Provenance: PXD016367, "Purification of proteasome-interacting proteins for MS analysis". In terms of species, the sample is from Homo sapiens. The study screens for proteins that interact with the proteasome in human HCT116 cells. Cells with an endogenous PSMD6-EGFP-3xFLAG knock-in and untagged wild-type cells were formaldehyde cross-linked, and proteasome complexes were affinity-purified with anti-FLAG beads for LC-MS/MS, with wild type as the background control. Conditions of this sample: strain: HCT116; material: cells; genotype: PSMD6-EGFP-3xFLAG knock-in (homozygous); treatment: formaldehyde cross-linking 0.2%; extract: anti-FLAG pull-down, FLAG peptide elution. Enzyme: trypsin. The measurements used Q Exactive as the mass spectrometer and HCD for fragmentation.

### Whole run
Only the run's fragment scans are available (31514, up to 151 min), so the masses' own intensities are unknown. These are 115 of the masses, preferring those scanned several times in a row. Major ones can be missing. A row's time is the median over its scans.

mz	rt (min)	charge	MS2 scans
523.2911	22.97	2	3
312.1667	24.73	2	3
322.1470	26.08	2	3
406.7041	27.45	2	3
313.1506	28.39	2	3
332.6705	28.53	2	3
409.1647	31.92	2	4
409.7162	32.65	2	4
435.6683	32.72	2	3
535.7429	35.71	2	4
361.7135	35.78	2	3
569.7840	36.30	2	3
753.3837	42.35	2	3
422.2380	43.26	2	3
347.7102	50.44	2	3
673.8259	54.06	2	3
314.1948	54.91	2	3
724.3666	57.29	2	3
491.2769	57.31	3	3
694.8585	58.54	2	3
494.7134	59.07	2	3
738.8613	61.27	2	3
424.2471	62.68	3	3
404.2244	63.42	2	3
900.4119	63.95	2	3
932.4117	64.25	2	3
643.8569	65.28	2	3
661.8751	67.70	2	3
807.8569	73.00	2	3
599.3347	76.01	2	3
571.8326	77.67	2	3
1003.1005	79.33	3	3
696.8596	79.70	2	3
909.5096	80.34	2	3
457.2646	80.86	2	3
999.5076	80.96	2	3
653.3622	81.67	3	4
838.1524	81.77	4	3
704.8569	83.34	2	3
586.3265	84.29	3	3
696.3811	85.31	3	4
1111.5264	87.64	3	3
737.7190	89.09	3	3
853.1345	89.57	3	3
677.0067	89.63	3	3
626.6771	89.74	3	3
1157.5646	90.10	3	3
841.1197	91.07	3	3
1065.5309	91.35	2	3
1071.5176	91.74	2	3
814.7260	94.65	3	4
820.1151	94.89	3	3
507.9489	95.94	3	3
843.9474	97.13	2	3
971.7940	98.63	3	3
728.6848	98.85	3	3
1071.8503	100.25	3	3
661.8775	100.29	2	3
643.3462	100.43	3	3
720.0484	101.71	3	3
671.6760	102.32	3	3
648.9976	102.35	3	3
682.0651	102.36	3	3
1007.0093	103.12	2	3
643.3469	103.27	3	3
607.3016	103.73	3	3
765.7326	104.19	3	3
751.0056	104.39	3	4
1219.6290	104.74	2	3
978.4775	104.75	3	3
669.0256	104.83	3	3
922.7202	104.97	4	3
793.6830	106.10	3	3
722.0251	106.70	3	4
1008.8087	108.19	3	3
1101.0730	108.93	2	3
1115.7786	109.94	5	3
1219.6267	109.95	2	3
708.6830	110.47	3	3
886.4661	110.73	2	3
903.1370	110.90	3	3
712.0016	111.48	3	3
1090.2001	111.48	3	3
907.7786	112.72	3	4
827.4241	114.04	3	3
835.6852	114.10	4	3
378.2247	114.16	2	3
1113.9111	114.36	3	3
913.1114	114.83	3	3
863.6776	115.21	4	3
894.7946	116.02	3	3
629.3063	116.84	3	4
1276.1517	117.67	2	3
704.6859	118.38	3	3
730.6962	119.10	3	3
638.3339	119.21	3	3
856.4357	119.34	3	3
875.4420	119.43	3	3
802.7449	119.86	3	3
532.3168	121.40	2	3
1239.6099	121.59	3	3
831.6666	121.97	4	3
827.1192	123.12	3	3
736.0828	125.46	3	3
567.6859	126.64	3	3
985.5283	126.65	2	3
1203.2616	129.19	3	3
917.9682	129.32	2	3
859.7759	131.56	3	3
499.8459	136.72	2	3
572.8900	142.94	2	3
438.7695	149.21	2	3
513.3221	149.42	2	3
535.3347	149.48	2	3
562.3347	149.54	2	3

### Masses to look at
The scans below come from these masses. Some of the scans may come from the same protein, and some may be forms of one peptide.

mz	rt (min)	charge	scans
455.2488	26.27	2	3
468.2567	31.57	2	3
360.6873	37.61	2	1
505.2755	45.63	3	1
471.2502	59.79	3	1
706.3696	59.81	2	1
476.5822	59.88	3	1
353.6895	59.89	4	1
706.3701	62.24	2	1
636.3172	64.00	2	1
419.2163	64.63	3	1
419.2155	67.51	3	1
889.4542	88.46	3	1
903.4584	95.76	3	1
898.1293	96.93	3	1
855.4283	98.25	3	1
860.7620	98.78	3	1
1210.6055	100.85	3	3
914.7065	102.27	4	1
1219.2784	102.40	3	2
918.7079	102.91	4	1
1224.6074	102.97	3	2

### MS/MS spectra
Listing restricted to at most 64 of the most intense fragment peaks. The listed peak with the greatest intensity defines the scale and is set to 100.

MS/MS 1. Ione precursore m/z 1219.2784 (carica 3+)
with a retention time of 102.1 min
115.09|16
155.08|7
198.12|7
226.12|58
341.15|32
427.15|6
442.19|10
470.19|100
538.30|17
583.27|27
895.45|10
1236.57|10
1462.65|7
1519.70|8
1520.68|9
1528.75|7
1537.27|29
Best match: [Delta:H(2)C(2)]-AQDEIPALSVSRPQTGLSFLGPEPEDLEDLYSR (0.40)
From: 26S proteasome regulatory subunit 6B (PSMC4, P43686), if the peptide is right
Peaks accounted for:
GP internal 155.08
a2+ 198.12
b2+ 226.12
b3+ 341.15
a4+ 442.19
b4+ 470.19
y4+ 538.30
b5+ 583.27
y7+ 895.45
y10+ 1236.57
y12+ 1462.65
y13+ 1519.70
y28-NH3++ 1528.75
y28++ 1537.27

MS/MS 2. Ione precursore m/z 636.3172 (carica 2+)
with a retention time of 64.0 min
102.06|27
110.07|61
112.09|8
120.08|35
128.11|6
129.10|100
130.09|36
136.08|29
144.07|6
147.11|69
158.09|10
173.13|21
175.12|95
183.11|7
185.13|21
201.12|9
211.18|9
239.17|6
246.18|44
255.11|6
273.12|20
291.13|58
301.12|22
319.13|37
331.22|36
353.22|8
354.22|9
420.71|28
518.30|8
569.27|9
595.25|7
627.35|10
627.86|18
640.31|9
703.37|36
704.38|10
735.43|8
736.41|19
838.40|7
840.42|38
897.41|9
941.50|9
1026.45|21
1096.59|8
Best match: [Acetyl]-EFLHAQEEVK (0.70)
From: 26S proteasome regulatory subunit 6B (PSMC4, P43686), if the peptide is right
Peaks accounted for:
imm. E 102.06
imm. H 110.07
imm. F 120.08
y1-H2O+ 129.10
y1-NH3+ 130.09
a1+ 144.07
y1+ 147.11
y2+ 246.18
a2+ 291.13
b2-H2O+ 301.12
b2+ 319.13
y7++ 420.71
b4+ 569.27
b5+ 640.31
y6+ 703.37
y7+ 840.42
b7+ 897.41
b8+ 1026.45

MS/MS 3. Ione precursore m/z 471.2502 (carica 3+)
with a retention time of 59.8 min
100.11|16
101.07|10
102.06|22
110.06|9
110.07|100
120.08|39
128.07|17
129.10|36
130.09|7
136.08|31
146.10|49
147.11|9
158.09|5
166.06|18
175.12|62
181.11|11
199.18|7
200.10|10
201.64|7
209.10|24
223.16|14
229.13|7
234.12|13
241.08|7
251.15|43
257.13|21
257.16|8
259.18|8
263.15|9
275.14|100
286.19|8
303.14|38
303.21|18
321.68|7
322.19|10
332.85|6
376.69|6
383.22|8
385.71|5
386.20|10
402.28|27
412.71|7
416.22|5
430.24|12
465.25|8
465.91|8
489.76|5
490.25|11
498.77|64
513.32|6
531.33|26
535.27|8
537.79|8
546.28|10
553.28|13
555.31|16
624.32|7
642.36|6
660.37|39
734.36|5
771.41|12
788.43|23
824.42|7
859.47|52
Best match: [Delta:H(2)C(2)]-EFLHAQEEVKR (0.90)
From: 26S proteasome regulatory subunit 6B (PSMC4, P43686)
Peaks accounted for:
imm. Q 101.07
imm. E 102.06
imm. H 110.07
imm. F 120.08
a1+ 128.07
y1-NH3+ 158.09
y1+ 175.12
HA-CO internal 181.11
AQ internal 200.10
y3++ 201.64
HA internal 209.10
LH-CO internal 223.16
LH internal 251.15
y4-H2O++ 257.16
a2+ 275.14
y2-NH3+ 286.19
b2+ 303.14
y2+ 303.21
y5-H2O++ 321.68
LHA internal 322.19
y8+++ 332.85
b6++ 376.69
y6-H2O++ 385.71
y6-NH3++ 386.20
y3+ 402.28
b3+ 416.22
y7++ 430.24
precursor-H2O+++ 465.25
y8-H2O++ 489.76
y8-NH3++ 490.25
y8++ 498.77
y4-H2O+ 513.32
y4+ 531.33
b4-H2O+ 535.27
b4+ 553.28
y9++ 555.31
b5+ 624.32
y5-H2O+ 642.36
y5+ 660.37
b6-H2O+ 734.36
y6-NH3+ 771.41
y6+ 788.43
y7+ 859.47

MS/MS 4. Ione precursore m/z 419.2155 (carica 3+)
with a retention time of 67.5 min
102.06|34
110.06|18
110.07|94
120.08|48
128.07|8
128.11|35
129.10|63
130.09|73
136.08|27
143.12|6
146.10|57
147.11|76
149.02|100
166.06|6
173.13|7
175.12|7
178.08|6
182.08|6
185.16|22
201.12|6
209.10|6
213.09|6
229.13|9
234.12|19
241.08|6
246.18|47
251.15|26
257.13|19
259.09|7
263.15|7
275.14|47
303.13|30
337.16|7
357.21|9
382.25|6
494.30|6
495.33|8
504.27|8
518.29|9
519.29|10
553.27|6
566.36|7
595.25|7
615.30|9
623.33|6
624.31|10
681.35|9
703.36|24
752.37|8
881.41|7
Compared with scan 3, the neutral mass is about 156.10 Da lighter. Shared peaks include scan 3's b2+, b4+ and b5+. Shifted by that mass: that scan's y2+ to 147.11 (y1+ here), y3+ to 246.18 (y2+ here), y5+ to 504.27 (y4+ here), y7+ to 703.36 (y6+ here).
Best match: [Delta:H(2)C(2)]-EFLHAQEEVK (0.85)
From: 26S proteasome regulatory subunit 6B (PSMC4, P43686)
Peaks accounted for:
imm. E 102.06
imm. H 110.07
imm. F 120.08
a1+ 128.07
y1-H2O+ 129.10
y1-NH3+ 130.09
y1+ 147.11
HA internal 209.10
EE-H2O internal 241.08
y2+ 246.18
LH internal 251.15
EE internal 259.09
a2+ 275.14
b2+ 303.13
HAQ internal 337.16
y3-H2O+ 357.21
y4+ 504.27
b4+ 553.27
y5-NH3+ 615.30
b5+ 624.31
y6+ 703.36
b6+ 752.37
b7+ 881.41

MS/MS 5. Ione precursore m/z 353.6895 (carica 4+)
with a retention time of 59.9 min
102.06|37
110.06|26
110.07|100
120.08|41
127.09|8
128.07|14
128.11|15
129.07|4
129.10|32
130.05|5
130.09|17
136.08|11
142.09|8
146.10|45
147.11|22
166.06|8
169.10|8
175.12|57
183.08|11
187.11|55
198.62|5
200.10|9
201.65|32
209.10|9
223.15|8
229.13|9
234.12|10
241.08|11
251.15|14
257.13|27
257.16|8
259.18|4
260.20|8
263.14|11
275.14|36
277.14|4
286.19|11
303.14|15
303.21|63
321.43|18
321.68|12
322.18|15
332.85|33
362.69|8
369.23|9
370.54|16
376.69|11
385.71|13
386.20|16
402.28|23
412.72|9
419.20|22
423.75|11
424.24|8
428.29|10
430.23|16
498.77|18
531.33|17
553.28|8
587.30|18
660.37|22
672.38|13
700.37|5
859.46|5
The same neutral mass as scan 3, at another charge and at about the same time. Shared peaks include scan 3's y3+, y3++, y4+, y5+, y7+, y7++, y8++ and y8+++.
Best match: [Delta:H(2)C(2)]-EFLHAQEEVKR (0.85)
From: 26S proteasome regulatory subunit 6B (PSMC4, P43686)
Peaks accounted for:
imm. E 102.06
imm. H 110.07
imm. F 120.08
a1+ 128.07
y1+ 175.12
AQ internal 200.10
y3++ 201.65
HA internal 209.10
LH-CO internal 223.15
LH internal 251.15
y4-H2O++ 257.16
a2+ 275.14
b4++ 277.14
y2-NH3+ 286.19
b2+ 303.14
y2+ 303.21
y5-H2O++ 321.68
y8+++ 332.85
y9+++ 370.54
b6++ 376.69
y6-H2O++ 385.71
y6-NH3++ 386.20
y3+ 402.28
y7++ 430.23
y8++ 498.77
y4+ 531.33
b4+ 553.28
y5+ 660.37
y7+ 859.46

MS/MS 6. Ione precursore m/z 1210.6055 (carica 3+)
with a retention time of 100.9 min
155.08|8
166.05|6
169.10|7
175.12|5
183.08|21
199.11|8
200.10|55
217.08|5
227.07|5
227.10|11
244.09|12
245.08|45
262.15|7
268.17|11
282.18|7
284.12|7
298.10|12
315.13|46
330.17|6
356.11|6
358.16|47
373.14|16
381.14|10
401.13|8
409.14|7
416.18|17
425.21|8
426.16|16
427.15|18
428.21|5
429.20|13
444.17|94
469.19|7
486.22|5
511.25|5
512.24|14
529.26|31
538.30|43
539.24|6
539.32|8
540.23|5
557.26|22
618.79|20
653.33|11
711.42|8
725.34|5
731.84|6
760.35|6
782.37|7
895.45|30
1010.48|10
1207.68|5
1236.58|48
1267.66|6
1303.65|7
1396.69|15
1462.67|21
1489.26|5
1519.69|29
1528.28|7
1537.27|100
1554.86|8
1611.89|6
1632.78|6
Best match: AQDEIPALSVSRPQTGLSFLGPEPEDLEDLYSR (0.99)
From: 26S proteasome regulatory subunit 6B (PSMC4, P43686)
Peaks accounted for:
GP internal 155.08
PA internal 169.10
y1+ 175.12
b2-NH3+ 183.08
PE-CO internal 199.11
b2+ 200.10
DE-CO internal 217.08
DE-H2O internal 227.07
PE internal 227.10
QD internal 244.09
DE internal 245.08
y2+ 262.15
LGP internal 268.17
IPA internal 282.18
GPE internal 284.12
b3-NH3+ 298.10
b3+ 315.13
DEI internal 358.16
QDE internal 373.14
a4+ 416.18
y3+ 425.21
b4-H2O+ 426.16
b4-NH3+ 427.15
b4+ 444.17
QDEI internal 486.22
a5+ 529.26
y4+ 538.30
b5-H2O+ 539.24
b5-NH3+ 540.23
b5+ 557.26
y10++ 618.79
y5+ 653.33
b7+ 725.34
y12++ 731.84
y13++ 760.35
y6+ 782.37
y7+ 895.45
y8+ 1010.48
y10+ 1236.58
b12+ 1267.66
y25++ 1396.69
y12+ 1462.67
b28++ 1489.26
y13+ 1519.69
y28-H2O++ 1528.28
y28++ 1537.27
y14+ 1632.78

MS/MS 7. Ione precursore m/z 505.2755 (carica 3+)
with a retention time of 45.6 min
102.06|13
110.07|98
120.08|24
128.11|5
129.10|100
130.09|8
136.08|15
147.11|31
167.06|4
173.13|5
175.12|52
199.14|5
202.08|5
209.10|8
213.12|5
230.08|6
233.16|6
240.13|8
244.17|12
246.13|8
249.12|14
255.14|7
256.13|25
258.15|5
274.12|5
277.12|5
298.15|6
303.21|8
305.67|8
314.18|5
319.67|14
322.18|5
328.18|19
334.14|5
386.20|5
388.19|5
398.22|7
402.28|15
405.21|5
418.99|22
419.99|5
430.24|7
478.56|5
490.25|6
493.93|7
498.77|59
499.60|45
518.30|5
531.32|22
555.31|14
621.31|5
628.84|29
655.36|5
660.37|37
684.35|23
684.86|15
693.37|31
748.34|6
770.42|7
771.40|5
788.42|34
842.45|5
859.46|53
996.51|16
Relative to scan 5, the neutral mass is about 102.08 Da heavier. Recurring here: scan 5's y1+, y2+, y3+, y4+, y5+, y7+, y7++ and y8++. Shifted by that mass, divided by the ion's charge: that scan's b2+ to 405.21 (b3+ here), b4+ to 655.36 (b5+ here), b4++ to 328.18 (b5++ here).
Best match: KEFLHAQEEVKR (0.99)
From: 26S proteasome regulatory subunit 6B (PSMC4, P43686)
Peaks accounted for:
imm. E 102.06
imm. H 110.07
imm. F 120.08
y1+ 175.12
HA internal 209.10
b2-H2O+ 240.13
EF-CO internal 249.12
b2+ 258.15
EF internal 277.12
y2+ 303.21
b5-NH3++ 319.67
b5++ 328.18
y6-NH3++ 386.20
b3-NH3+ 388.19
y3+ 402.28
b3+ 405.21
y7++ 430.24
y8-NH3++ 490.25
y8++ 498.77
precursor-NH3+++ 499.60
b4+ 518.30
y4+ 531.32
y9++ 555.31
y10++ 628.84
b5+ 655.36
y5+ 660.37
y11-H2O++ 684.35
y11++ 693.37
y6-H2O+ 770.42
y6-NH3+ 771.40
y6+ 788.42
y7-NH3+ 842.45
y7+ 859.46
y8+ 996.51

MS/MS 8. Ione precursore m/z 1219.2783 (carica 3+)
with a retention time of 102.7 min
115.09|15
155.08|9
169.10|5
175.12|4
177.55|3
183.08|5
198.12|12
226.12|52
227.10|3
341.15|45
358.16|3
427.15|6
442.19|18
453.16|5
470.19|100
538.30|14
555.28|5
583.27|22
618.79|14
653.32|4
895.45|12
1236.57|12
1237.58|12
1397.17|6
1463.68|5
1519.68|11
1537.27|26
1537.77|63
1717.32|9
Best match: [Delta:H(2)C(2)]-AQDEIPALSVSRPQTGLSFLGPEPEDLEDLYSR (0.40)
From: 26S proteasome regulatory subunit 6B (PSMC4, P43686), if the peptide is right
Peaks accounted for:
GP internal 155.08
PA internal 169.10
y1+ 175.12
a2+ 198.12
b2+ 226.12
PE internal 227.10
b3+ 341.15
DEI internal 358.16
a4+ 442.19
b4-NH3+ 453.16
b4+ 470.19
y4+ 538.30
a5+ 555.28
b5+ 583.27
y10++ 618.79
y5+ 653.32
y7+ 895.45
y10+ 1236.57
y10+ iso1 1237.58
y13+ 1519.68
y28++ 1537.27
y28++ iso1 1537.77

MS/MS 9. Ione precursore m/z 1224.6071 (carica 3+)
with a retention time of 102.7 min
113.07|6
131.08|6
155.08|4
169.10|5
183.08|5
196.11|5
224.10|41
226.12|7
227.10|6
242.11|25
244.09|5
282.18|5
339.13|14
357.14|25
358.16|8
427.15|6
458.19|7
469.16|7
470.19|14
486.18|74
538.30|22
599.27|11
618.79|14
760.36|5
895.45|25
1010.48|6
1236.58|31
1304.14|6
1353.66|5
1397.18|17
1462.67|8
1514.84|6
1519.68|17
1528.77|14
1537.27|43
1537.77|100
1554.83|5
Best match: [Acetyl]-AQDEIPALSVSRPQTGLSFLGPEPEDLEDLYSR (0.35)
From: 26S proteasome regulatory subunit 6B (PSMC4, P43686), if the peptide is right
Peaks accounted for:
GP internal 155.08
PA internal 169.10
b2-H2O+ 224.10
PQ internal 226.12
PE internal 227.10
b2+ 242.11
QD internal 244.09
IPA internal 282.18
b3-H2O+ 339.13
b3+ 357.14
a4+ 458.19
b4-NH3+ 469.16
b4+ 486.18
y4+ 538.30
b5+ 599.27
y10++ 618.79
y13++ 760.36
y7+ 895.45
y8+ 1010.48
y10+ 1236.58
y12+ 1462.67
y13+ 1519.68
y28-NH3++ 1528.77
y28++ 1537.27
y28++ iso1 1537.77

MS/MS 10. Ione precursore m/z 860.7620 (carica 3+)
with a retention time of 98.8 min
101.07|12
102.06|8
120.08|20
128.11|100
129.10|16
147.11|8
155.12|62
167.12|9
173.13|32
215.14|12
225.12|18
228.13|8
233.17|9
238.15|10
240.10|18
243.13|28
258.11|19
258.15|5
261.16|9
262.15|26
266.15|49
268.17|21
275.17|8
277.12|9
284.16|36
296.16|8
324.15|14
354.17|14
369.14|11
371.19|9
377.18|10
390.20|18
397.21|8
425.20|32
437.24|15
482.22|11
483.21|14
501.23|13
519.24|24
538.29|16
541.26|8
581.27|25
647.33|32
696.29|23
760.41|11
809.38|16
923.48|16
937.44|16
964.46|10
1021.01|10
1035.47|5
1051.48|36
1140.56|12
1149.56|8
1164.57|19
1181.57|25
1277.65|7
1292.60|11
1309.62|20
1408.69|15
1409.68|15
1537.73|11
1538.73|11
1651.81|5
Best match: [Acetyl]-LQQELEFLEVQEEYIKDEQK (0.80)
From: 26S proteasome regulatory subunit 6B (PSMC4, P43686), if the peptide is right
Peaks accounted for:
imm. Q 101.07
imm. E 102.06
imm. F 120.08
a1+ 128.11
y1-H2O+ 129.10
y1+ 147.11
y2-NH3+ 258.15
b2-H2O+ 266.15
y2+ 275.17
b2+ 284.16
QEL internal 371.19
LEF internal 390.20
y4-H2O+ 501.23
y4+ 519.24
b4+ 541.26
y5+ 647.33
y6+ 760.41
y7+ 923.48
y18-NH3++ 1140.56
y9+ 1181.57
y10-NH3+ 1292.60
y10+ 1309.62
y11+ 1408.69
y11+ iso1 1409.68
y12+ 1537.73
y12+ iso1 1538.73

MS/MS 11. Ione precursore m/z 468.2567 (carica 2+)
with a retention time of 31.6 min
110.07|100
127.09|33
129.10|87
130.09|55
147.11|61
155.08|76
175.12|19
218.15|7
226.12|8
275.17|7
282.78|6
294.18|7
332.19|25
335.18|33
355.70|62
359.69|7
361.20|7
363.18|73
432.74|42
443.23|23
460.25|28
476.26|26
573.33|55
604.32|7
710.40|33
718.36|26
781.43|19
Best match: [Delta:H(2)C(2)]-AGAHLQGGAK (0.80)
From: Glyceraldehyde-3-phosphate dehydrogenase (GAPDH, P04406), if the peptide is right
Peaks accounted for:
imm. H 110.07
a2+ 127.09
y1-H2O+ 129.10
y1-NH3+ 130.09
y1+ 147.11
b2+ 155.08
y2+ 218.15
b3+ 226.12
y3+ 275.17
y4+ 332.19
a4+ 335.18
y7++ 355.70
b8++ 359.69
b4+ 363.18
y5-NH3+ 443.23
y5+ 460.25
b5+ 476.26
y6+ 573.33
b6+ 604.32
y7+ 710.40
b8+ 718.36
y8+ 781.43

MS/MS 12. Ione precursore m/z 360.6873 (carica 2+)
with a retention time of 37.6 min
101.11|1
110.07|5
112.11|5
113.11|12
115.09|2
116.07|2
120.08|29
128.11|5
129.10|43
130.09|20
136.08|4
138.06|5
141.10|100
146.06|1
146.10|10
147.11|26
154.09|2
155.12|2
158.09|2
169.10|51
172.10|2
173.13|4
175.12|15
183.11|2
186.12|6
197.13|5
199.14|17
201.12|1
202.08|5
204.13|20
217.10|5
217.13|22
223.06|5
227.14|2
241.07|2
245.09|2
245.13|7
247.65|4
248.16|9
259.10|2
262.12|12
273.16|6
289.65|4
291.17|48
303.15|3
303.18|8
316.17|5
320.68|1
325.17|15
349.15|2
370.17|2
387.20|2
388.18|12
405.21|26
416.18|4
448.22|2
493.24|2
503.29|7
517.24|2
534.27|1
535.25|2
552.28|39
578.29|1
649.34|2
Best match: no peptide assigned

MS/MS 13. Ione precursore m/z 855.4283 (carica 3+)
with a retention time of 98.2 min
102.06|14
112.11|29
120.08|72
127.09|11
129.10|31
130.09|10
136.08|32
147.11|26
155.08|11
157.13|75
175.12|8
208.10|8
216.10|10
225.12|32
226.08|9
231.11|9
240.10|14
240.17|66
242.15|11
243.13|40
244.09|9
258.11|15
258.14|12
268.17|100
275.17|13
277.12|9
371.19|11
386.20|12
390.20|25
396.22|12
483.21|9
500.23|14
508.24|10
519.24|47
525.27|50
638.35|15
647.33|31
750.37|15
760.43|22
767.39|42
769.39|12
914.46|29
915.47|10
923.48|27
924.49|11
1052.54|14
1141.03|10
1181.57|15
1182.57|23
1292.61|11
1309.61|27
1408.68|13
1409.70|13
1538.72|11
Best match: [Delta:H(2)C(2)]-LQQELEFLEVQEEYIKDEQK (0.90)
From: 26S proteasome regulatory subunit 6B (PSMC4, P43686)
Peaks accounted for:
imm. E 102.06
a1+ 112.11
imm. F 120.08
y1-H2O+ 129.10
y1-NH3+ 130.09
imm. Y 136.08
y1+ 147.11
EL-H2O internal 225.12
QE-H2O internal 240.10
a2+ 240.17
EL internal 243.13
QE internal 258.11
y2-NH3+ 258.14
b2+ 268.17
y2+ 275.17
EF internal 277.12
QEL internal 371.19
y3-H2O+ 386.20
LEF internal 390.20
b3+ 396.22
QELE internal 500.23
b4-NH3+ 508.24
y4+ 519.24
b4+ 525.27
b5+ 638.35
y5+ 647.33
b6-NH3+ 750.37
y6+ 760.43
b6+ 767.39
b7+ 914.46
y7+ 923.48
y8+ 1052.54
y9+ 1181.57
y10-NH3+ 1292.61
y10+ 1309.61
y11+ 1408.68

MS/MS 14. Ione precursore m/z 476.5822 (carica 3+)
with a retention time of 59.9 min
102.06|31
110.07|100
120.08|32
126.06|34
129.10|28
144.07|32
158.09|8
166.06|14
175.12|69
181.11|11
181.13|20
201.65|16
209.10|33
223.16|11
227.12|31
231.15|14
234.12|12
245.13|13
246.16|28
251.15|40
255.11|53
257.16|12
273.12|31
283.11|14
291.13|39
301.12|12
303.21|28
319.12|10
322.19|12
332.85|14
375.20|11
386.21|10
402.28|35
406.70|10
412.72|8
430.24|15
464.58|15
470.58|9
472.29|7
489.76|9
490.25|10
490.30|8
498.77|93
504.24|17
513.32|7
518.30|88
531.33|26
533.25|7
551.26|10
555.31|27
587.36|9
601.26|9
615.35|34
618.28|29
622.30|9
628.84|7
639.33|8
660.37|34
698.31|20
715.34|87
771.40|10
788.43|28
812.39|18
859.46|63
Compared with scan 5, the neutral mass is about 16.00 Da heavier. Shared peaks include that scan's y3+, y3++, y4+, y5+, y7+, y7++, y8++ and y8+++.
Best match: [Acetyl]-EFLHAQEEVKR (0.85)
From: 26S proteasome regulatory subunit 6B (PSMC4, P43686)
Peaks accounted for:
imm. E 102.06
imm. H 110.07
imm. F 120.08
a1+ 144.07
y1-NH3+ 158.09
y1+ 175.12
HA-CO internal 181.11
y3++ 201.65
HA internal 209.10
LH-CO internal 223.16
LH internal 251.15
y4-H2O++ 257.16
a2+ 291.13
b2-H2O+ 301.12
y2+ 303.21
LHA internal 322.19
y8+++ 332.85
y6-NH3++ 386.21
y3+ 402.28
y7++ 430.24
precursor-H2O+++ 470.58
y8-H2O++ 489.76
y8-NH3++ 490.25
y8++ 498.77
y4-H2O+ 513.32
y4+ 531.33
b4-H2O+ 551.26
y9++ 555.31
b5-H2O+ 622.30
y10++ 628.84
y5+ 660.37
y6-NH3+ 771.40
y6+ 788.43
y7+ 859.46

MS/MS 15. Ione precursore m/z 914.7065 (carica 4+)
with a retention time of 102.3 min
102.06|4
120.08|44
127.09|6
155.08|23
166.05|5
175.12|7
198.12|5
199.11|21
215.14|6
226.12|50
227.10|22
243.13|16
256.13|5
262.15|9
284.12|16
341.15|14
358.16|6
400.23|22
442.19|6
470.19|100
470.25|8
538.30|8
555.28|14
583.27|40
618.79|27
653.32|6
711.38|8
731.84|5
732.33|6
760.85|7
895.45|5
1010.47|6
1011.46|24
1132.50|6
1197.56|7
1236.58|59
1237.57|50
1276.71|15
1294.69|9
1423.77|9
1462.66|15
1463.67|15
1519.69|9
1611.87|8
Best match: [Delta:H(2)C(2)]-AQDEIPALSVSRPQTGLSFLGPEPEDLEDLYSR (0.40)
From: 26S proteasome regulatory subunit 6B (PSMC4, P43686), if the peptide is right
Peaks accounted for:
imm. E 102.06
imm. F 120.08
GP-CO internal 127.09
GP internal 155.08
y1+ 175.12
a2+ 198.12
PE-CO internal 199.11
EI-CO internal 215.14
b2+ 226.12
PE internal 227.10
EI internal 243.13
y2+ 262.15
GPE internal 284.12
b3+ 341.15
DEI internal 358.16
a4+ 442.19
b4+ 470.19
y4+ 538.30
a5+ 555.28
b5+ 583.27
y10++ 618.79
y5+ 653.32
y12++ 731.84
y12++ iso1 732.33
y7+ 895.45
y8+ 1010.47
y10+ 1236.58
y12+ 1462.66
y12+ iso1 1463.67
y13+ 1519.69

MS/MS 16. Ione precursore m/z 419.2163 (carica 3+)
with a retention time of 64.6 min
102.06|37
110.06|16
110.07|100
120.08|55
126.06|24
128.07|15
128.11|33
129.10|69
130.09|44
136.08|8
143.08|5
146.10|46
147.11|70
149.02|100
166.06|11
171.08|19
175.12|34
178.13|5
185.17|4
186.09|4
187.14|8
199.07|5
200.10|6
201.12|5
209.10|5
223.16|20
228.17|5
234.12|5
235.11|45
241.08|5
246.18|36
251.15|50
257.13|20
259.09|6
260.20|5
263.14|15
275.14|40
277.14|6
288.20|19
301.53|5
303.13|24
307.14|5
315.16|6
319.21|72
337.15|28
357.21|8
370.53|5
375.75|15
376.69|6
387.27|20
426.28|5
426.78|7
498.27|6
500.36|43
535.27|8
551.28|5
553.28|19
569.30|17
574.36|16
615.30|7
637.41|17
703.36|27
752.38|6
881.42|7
The same precursor as scan 4, but 3 min earlier. The peaks in common include that scan's b2+, b4+, b6+, b7+, y1+, y2+ and y6+.
Best match: [Delta:H(2)C(2)]-EFLHAQEEVK (0.85)
From: 26S proteasome regulatory subunit 6B (PSMC4, P43686)
Peaks accounted for:
imm. E 102.06
imm. H 110.07
imm. F 120.08
a1+ 128.07
y1-H2O+ 129.10
y1-NH3+ 130.09
y1+ 147.11
y2-H2O+ 228.17
y2+ 246.18
a2+ 275.14
b4++ 277.14
b2+ 303.13
y3-H2O+ 357.21
b6++ 376.69
b4-H2O+ 535.27
b4+ 553.28
y5-NH3+ 615.30
y6+ 703.36
b6+ 752.38
b7+ 881.42

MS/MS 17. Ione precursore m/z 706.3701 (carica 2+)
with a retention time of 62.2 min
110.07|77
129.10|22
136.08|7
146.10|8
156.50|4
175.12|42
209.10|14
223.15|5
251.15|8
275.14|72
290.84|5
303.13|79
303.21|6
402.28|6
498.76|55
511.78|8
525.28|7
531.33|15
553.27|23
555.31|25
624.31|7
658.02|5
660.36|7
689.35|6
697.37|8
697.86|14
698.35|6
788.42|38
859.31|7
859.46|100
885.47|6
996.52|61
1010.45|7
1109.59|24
The same neutral mass as scan 3, in a different charge state, but 2 min later. The peaks in common include that scan's y2+, y3+, y4+, y5+, y6+, y7+, y8++ and y9++.
Best match: [Delta:H(2)C(2)]-EFLHAQEEVKR (0.90)
From: 26S proteasome regulatory subunit 6B (PSMC4, P43686)
Peaks accounted for:
imm. H 110.07
y1+ 175.12
HA internal 209.10
LH-CO internal 223.15
LH internal 251.15
a2+ 275.14
b2+ 303.13
y2+ 303.21
y3+ 402.28
y8++ 498.76
a4+ 525.28
y4+ 531.33
b4+ 553.27
y9++ 555.31
b5+ 624.31
y5+ 660.36
precursor-H2O++ 697.37
precursor-NH3++ 697.86
y6+ 788.42
y7+ 859.46
y8+ 996.52
b8+ 1010.45
y9+ 1109.59

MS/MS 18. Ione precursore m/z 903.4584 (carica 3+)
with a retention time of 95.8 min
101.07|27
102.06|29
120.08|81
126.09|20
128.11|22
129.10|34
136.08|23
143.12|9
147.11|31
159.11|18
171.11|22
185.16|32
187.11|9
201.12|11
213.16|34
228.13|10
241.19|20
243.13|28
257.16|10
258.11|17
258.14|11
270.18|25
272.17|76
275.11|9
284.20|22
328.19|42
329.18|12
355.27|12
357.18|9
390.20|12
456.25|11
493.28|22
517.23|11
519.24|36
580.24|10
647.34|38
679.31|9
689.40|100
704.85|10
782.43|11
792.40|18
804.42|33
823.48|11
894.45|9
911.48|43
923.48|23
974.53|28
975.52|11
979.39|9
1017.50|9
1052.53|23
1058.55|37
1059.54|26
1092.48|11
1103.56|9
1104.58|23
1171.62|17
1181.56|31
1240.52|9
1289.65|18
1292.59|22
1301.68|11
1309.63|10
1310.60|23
Compared with scan 13, this peptide measures about 144.09 Da heavier. Recurring here: scan 13's y1+, y4+, y5+, y7+, y8+, y9+ and y10+. Shifted by that mass: that scan's b5+ to 782.43 (b6+ here), b6+ to 911.48 (b7+ here), b7+ to 1058.55 (b8+ here).
Best match: [Acetyl]-KLQQELEFLEVQEEYIKDEQK (0.75)
From: 26S proteasome regulatory subunit 6B (PSMC4, P43686), if the peptide is right
Peaks accounted for:
imm. Q 101.07
imm. E 102.06
imm. F 120.08
y1-H2O+ 129.10
imm. Y 136.08
a1+ 143.12
y1+ 147.11
b1+ 171.11
y2-H2O+ 257.16
y2-NH3+ 258.14
b2+ 284.20
EVQ internal 357.18
LEF internal 390.20
b7++ 456.25
y4+ 519.24
y5+ 647.34
y11++ 704.85
b6+ 782.43
b7-NH3+ 894.45
b7+ 911.48
y7+ 923.48
y8+ 1052.53
b8+ 1058.55
b9+ 1171.62
y9+ 1181.56
y10-NH3+ 1292.59
y10+ 1309.63

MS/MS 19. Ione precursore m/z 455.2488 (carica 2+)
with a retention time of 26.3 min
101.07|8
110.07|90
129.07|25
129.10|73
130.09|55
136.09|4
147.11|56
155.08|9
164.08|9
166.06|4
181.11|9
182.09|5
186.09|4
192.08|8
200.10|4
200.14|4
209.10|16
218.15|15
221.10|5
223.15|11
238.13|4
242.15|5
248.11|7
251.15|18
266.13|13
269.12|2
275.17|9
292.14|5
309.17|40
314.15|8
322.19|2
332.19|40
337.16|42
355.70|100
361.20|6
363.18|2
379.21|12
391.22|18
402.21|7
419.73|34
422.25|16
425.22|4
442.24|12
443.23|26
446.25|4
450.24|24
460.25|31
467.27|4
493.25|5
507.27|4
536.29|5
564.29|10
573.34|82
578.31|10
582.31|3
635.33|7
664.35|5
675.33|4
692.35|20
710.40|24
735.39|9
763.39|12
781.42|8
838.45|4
Best match: AGAHLQGGAK (0.99)
From: Glyceraldehyde-3-phosphate dehydrogenase (GAPDH, P04406)
Peaks accounted for:
a2+ 101.07
imm. H 110.07
b2+ 129.07
y1-H2O+ 129.10
y1-NH3+ 130.09
y1+ 147.11
AH-CO internal 181.11
b3-H2O+ 182.09
QG internal 186.09
b3+ 200.10
y2-H2O+ 200.14
AH internal 209.10
y2+ 218.15
HL-CO internal 223.15
LQ internal 242.15
HL internal 251.15
GAH internal 266.13
y3+ 275.17
a4+ 309.17
QGGA internal 314.15
AHL internal 322.19
y4+ 332.19
b4+ 337.16
y7++ 355.70
HLQ internal 379.21
y8++ 391.22
y9++ 419.73
a5+ 422.25
y5-NH3+ 443.23
precursor-H2O++ 446.25
b5+ 450.24
y5+ 460.25
y6+ 573.34
b6+ 578.31
b7+ 635.33
a8+ 664.35
b8+ 692.35
y7+ 710.40
a9+ 735.39
b9+ 763.39
y9+ 838.45

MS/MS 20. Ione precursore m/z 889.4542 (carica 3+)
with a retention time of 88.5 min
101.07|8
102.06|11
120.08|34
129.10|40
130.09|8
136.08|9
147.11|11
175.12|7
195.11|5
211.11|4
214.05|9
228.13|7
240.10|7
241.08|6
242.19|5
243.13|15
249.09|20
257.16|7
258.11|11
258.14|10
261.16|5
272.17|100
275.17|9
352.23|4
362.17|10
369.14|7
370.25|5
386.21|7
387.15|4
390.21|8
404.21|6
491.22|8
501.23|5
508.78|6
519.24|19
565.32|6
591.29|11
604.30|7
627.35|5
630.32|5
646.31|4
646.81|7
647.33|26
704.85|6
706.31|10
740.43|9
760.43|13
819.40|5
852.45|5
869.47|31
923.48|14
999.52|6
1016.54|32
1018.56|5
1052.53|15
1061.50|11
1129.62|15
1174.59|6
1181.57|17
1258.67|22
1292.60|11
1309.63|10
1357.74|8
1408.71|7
Relative to scan 13, this peptide measures about 102.08 Da heavier. The peaks in common include scan 13's y4+, y5+, y6+, y7+, y8+, y9+, y10+ and y11+. Moved by the same mass: that scan's b2+ to 370.25 (b3+ here), b4+ to 627.35 (b5+ here), b5+ to 740.43 (b6+ here), b6+ to 869.47 (b7+ here), b7+ to 1016.54 (b8+ here).
Best match: KLQQELEFLEVQEEYIKDEQK (0.99)
From: 26S proteasome regulatory subunit 6B (PSMC4, P43686)
Peaks accounted for:
imm. Q 101.07
imm. E 102.06
imm. F 120.08
y1-H2O+ 129.10
y1-NH3+ 130.09
imm. Y 136.08
y1+ 147.11
VQ internal 228.13
QE-H2O internal 240.10
b2+ 242.19
EL internal 243.13
y2-H2O+ 257.16
QE internal 258.11
y2-NH3+ 258.14
FL internal 261.16
y2+ 275.17
b3-H2O+ 352.23
QEE-H2O internal 369.14
b3+ 370.25
y3-H2O+ 386.21
QEE internal 387.15
y3+ 404.21
y4-H2O+ 501.23
b8++ 508.78
y4+ 519.24
b9++ 565.32
y9++ 591.29
b5+ 627.35
y10-H2O++ 646.31
y10-NH3++ 646.81
y5+ 647.33
y11++ 704.85
b6+ 740.43
y6+ 760.43
b7-NH3+ 852.45
b7+ 869.47
y7+ 923.48
b8-NH3+ 999.52
b8+ 1016.54
y8+ 1052.53
b9+ 1129.62
y9+ 1181.57
b10+ 1258.67
y10-NH3+ 1292.60
y10+ 1309.63
b11+ 1357.74
y11+ 1408.71
Another precursor seems to contribute: TM[Oxidation]LELINQLDGFDPR/2 at m/z 889.45, with y1+ 175.12, b2+ 249.09, y2+ 272.17, b3+ 362.17, b4+ 491.22, b5+ 604.30, y6+ 706.31, y7+ 819.40, y9+ 1061.50, y10+ 1174.59

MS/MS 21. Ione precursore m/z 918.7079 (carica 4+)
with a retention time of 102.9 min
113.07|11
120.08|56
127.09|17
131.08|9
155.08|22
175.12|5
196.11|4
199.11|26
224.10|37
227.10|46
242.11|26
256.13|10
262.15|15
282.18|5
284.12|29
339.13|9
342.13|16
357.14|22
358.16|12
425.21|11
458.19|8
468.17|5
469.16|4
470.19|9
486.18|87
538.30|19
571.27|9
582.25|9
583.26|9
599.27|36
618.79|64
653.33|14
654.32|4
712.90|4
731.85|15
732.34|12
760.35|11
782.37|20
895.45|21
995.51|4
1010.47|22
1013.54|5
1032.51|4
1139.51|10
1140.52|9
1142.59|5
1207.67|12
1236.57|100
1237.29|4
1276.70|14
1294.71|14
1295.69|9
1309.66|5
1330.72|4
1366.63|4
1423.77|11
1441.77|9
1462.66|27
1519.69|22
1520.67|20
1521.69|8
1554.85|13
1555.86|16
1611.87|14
Against scan 6, the neutral mass is about 42.01 Da heavier. The peaks in common include that scan's y7+, y8+, y10+, y10++, y12+, y12++, y13+ and y13++. Moved by the same mass: scan 6's b2+ to 242.11, b3+ to 357.14, b4+ to 486.18, b5+ to 599.27, b12+ to 1309.66.
Best match: [Acetyl]-AQDEIPALSVSRPQTGLSFLGPEPEDLEDLYSR (0.85)
From: 26S proteasome regulatory subunit 6B (PSMC4, P43686)
Peaks accounted for:
imm. F 120.08
GP-CO internal 127.09
GP internal 155.08
y1+ 175.12
PE-CO internal 199.11
b2-H2O+ 224.10
PE internal 227.10
b2+ 242.11
y2+ 262.15
IPA internal 282.18
GPE internal 284.12
b3-H2O+ 339.13
PED internal 342.13
b3+ 357.14
DEI internal 358.16
y3+ 425.21
a4+ 458.19
b4-H2O+ 468.17
b4-NH3+ 469.16
b4+ 486.18
y4+ 538.30
a5+ 571.27
b5-NH3+ 582.25
b5+ 599.27
y10++ 618.79
y5+ 653.33
y12++ 731.85
y13++ 760.35
y6+ 782.37
y7+ 895.45
y8+ 1010.47
y10+ 1236.57
b12+ 1309.66
y12+ 1462.66
y13+ 1519.69

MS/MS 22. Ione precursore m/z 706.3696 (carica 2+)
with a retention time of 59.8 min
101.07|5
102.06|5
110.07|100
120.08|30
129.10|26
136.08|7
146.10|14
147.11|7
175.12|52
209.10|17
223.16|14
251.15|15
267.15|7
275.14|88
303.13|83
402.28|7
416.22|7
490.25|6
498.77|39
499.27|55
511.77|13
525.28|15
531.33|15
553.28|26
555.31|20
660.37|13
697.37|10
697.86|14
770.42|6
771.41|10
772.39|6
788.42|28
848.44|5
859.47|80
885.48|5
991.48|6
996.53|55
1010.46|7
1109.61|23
Same precursor as scan 17, but 2 min earlier. Recurring here: that scan's y4+, y5+, y6+, y7+, y8+, y8++, y9+ and y9++.
Best match: [Delta:H(2)C(2)]-EFLHAQEEVKR (0.90)
From: 26S proteasome regulatory subunit 6B (PSMC4, P43686)
Peaks accounted for:
imm. Q 101.07
imm. E 102.06
imm. H 110.07
imm. F 120.08
y1+ 175.12
HA internal 209.10
LH-CO internal 223.16
LH internal 251.15
a2+ 275.14
b2+ 303.13
y3+ 402.28
b3+ 416.22
y8-NH3++ 490.25
y8++ 498.77
a4+ 525.28
y4+ 531.33
b4+ 553.28
y9++ 555.31
y5+ 660.37
precursor-H2O++ 697.37
precursor-NH3++ 697.86
y6-H2O+ 770.42
y6-NH3+ 771.41
y6+ 788.42
y7+ 859.47
y8+ 996.53
b8+ 1010.46
y9+ 1109.61

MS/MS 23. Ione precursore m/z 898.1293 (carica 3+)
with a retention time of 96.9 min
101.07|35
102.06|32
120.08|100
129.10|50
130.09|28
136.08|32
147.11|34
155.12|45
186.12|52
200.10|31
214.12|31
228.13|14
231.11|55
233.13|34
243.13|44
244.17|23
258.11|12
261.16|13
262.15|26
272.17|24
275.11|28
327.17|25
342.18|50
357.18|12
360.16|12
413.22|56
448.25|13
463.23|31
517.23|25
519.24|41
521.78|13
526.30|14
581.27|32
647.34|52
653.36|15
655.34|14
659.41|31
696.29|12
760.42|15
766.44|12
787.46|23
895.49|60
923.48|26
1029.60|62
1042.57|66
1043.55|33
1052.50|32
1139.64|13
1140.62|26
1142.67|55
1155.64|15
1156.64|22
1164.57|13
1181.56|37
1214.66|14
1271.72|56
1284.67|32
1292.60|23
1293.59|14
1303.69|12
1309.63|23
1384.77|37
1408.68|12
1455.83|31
Best match: [Delta:H(2)C(2)]-KLQQELEFLEVQEEYIKDEQK (0.45)
From: 26S proteasome regulatory subunit 6B (PSMC4, P43686), if the peptide is right
Peaks accounted for:
imm. Q 101.07
imm. E 102.06
imm. F 120.08
y1-H2O+ 129.10
y1-NH3+ 130.09
imm. Y 136.08
y1+ 147.11
b1+ 155.12
EVQ internal 357.18
b7++ 448.25
y4+ 519.24
b8++ 521.78
y5+ 647.34
b5+ 653.36
y6+ 760.42
b6+ 766.44
b7+ 895.49
y7+ 923.48
b8+ 1042.57
b9+ 1155.64
y9+ 1181.56
b10+ 1284.67
y10-NH3+ 1292.60
y10+ 1309.63
y11+ 1408.68

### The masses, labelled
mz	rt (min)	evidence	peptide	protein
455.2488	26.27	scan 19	AGAHLQGGAK	GAPDH
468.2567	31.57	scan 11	[Delta:H(2)C(2)]-AGAHLQGGAK (uncertain)	GAPDH, if the peptide is right
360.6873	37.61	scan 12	unknown	-
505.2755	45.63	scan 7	KEFLHAQEEVKR	PSMC4
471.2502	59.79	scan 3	[Delta:H(2)C(2)]-EFLHAQEEVKR	PSMC4
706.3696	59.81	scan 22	[Delta:H(2)C(2)]-EFLHAQEEVKR	PSMC4
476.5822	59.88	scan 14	[Acetyl]-EFLHAQEEVKR	PSMC4
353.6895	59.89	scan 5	[Delta:H(2)C(2)]-EFLHAQEEVKR	PSMC4
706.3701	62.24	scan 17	[Delta:H(2)C(2)]-EFLHAQEEVKR	PSMC4
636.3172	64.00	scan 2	[Acetyl]-EFLHAQEEVK (uncertain)	PSMC4, if the peptide is right
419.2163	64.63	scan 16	[Delta:H(2)C(2)]-EFLHAQEEVK	PSMC4
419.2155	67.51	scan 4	[Delta:H(2)C(2)]-EFLHAQEEVK	PSMC4
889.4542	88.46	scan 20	KLQQELEFLEVQEEYIKDEQK	PSMC4
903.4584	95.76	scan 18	[Acetyl]-KLQQELEFLEVQEEYIKDEQK (uncertain)	PSMC4, if the peptide is right
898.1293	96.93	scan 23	[Delta:H(2)C(2)]-KLQQELEFLEVQEEYIKDEQK (only a guess)	PSMC4, if the peptide is right
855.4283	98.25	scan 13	[Delta:H(2)C(2)]-LQQELEFLEVQEEYIKDEQK	PSMC4
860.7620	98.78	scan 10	[Acetyl]-LQQELEFLEVQEEYIKDEQK (uncertain)	PSMC4, if the peptide is right
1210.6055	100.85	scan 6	AQDEIPALSVSRPQTGLSFLGPEPEDLEDLYSR	PSMC4
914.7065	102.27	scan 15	[Delta:H(2)C(2)]-AQDEIPALSVSRPQTGLSFLGPEPEDLEDLYSR (only a guess)	PSMC4, if the peptide is right
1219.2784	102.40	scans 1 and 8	[Delta:H(2)C(2)]-AQDEIPALSVSRPQTGLSFLGPEPEDLEDLYSR (only a guess)	PSMC4, if the peptide is right
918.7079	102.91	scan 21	[Acetyl]-AQDEIPALSVSRPQTGLSFLGPEPEDLEDLYSR	PSMC4
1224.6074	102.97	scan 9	[Acetyl]-AQDEIPALSVSRPQTGLSFLGPEPEDLEDLYSR (only a guess)	PSMC4, if the peptide is right

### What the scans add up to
- Scans 3, 4, 5, 6, 7, 13, 14, 16, 17, 20, 21 and 22: 6 peptides of 26S proteasome regulatory subunit 6B (PSMC4, P43686). These scans cover residues 11-43, 46-66 and 70-81 of its 418 residues. Scans 1, 2, 8, 9, 10, 15, 18 and 23 may belong here too.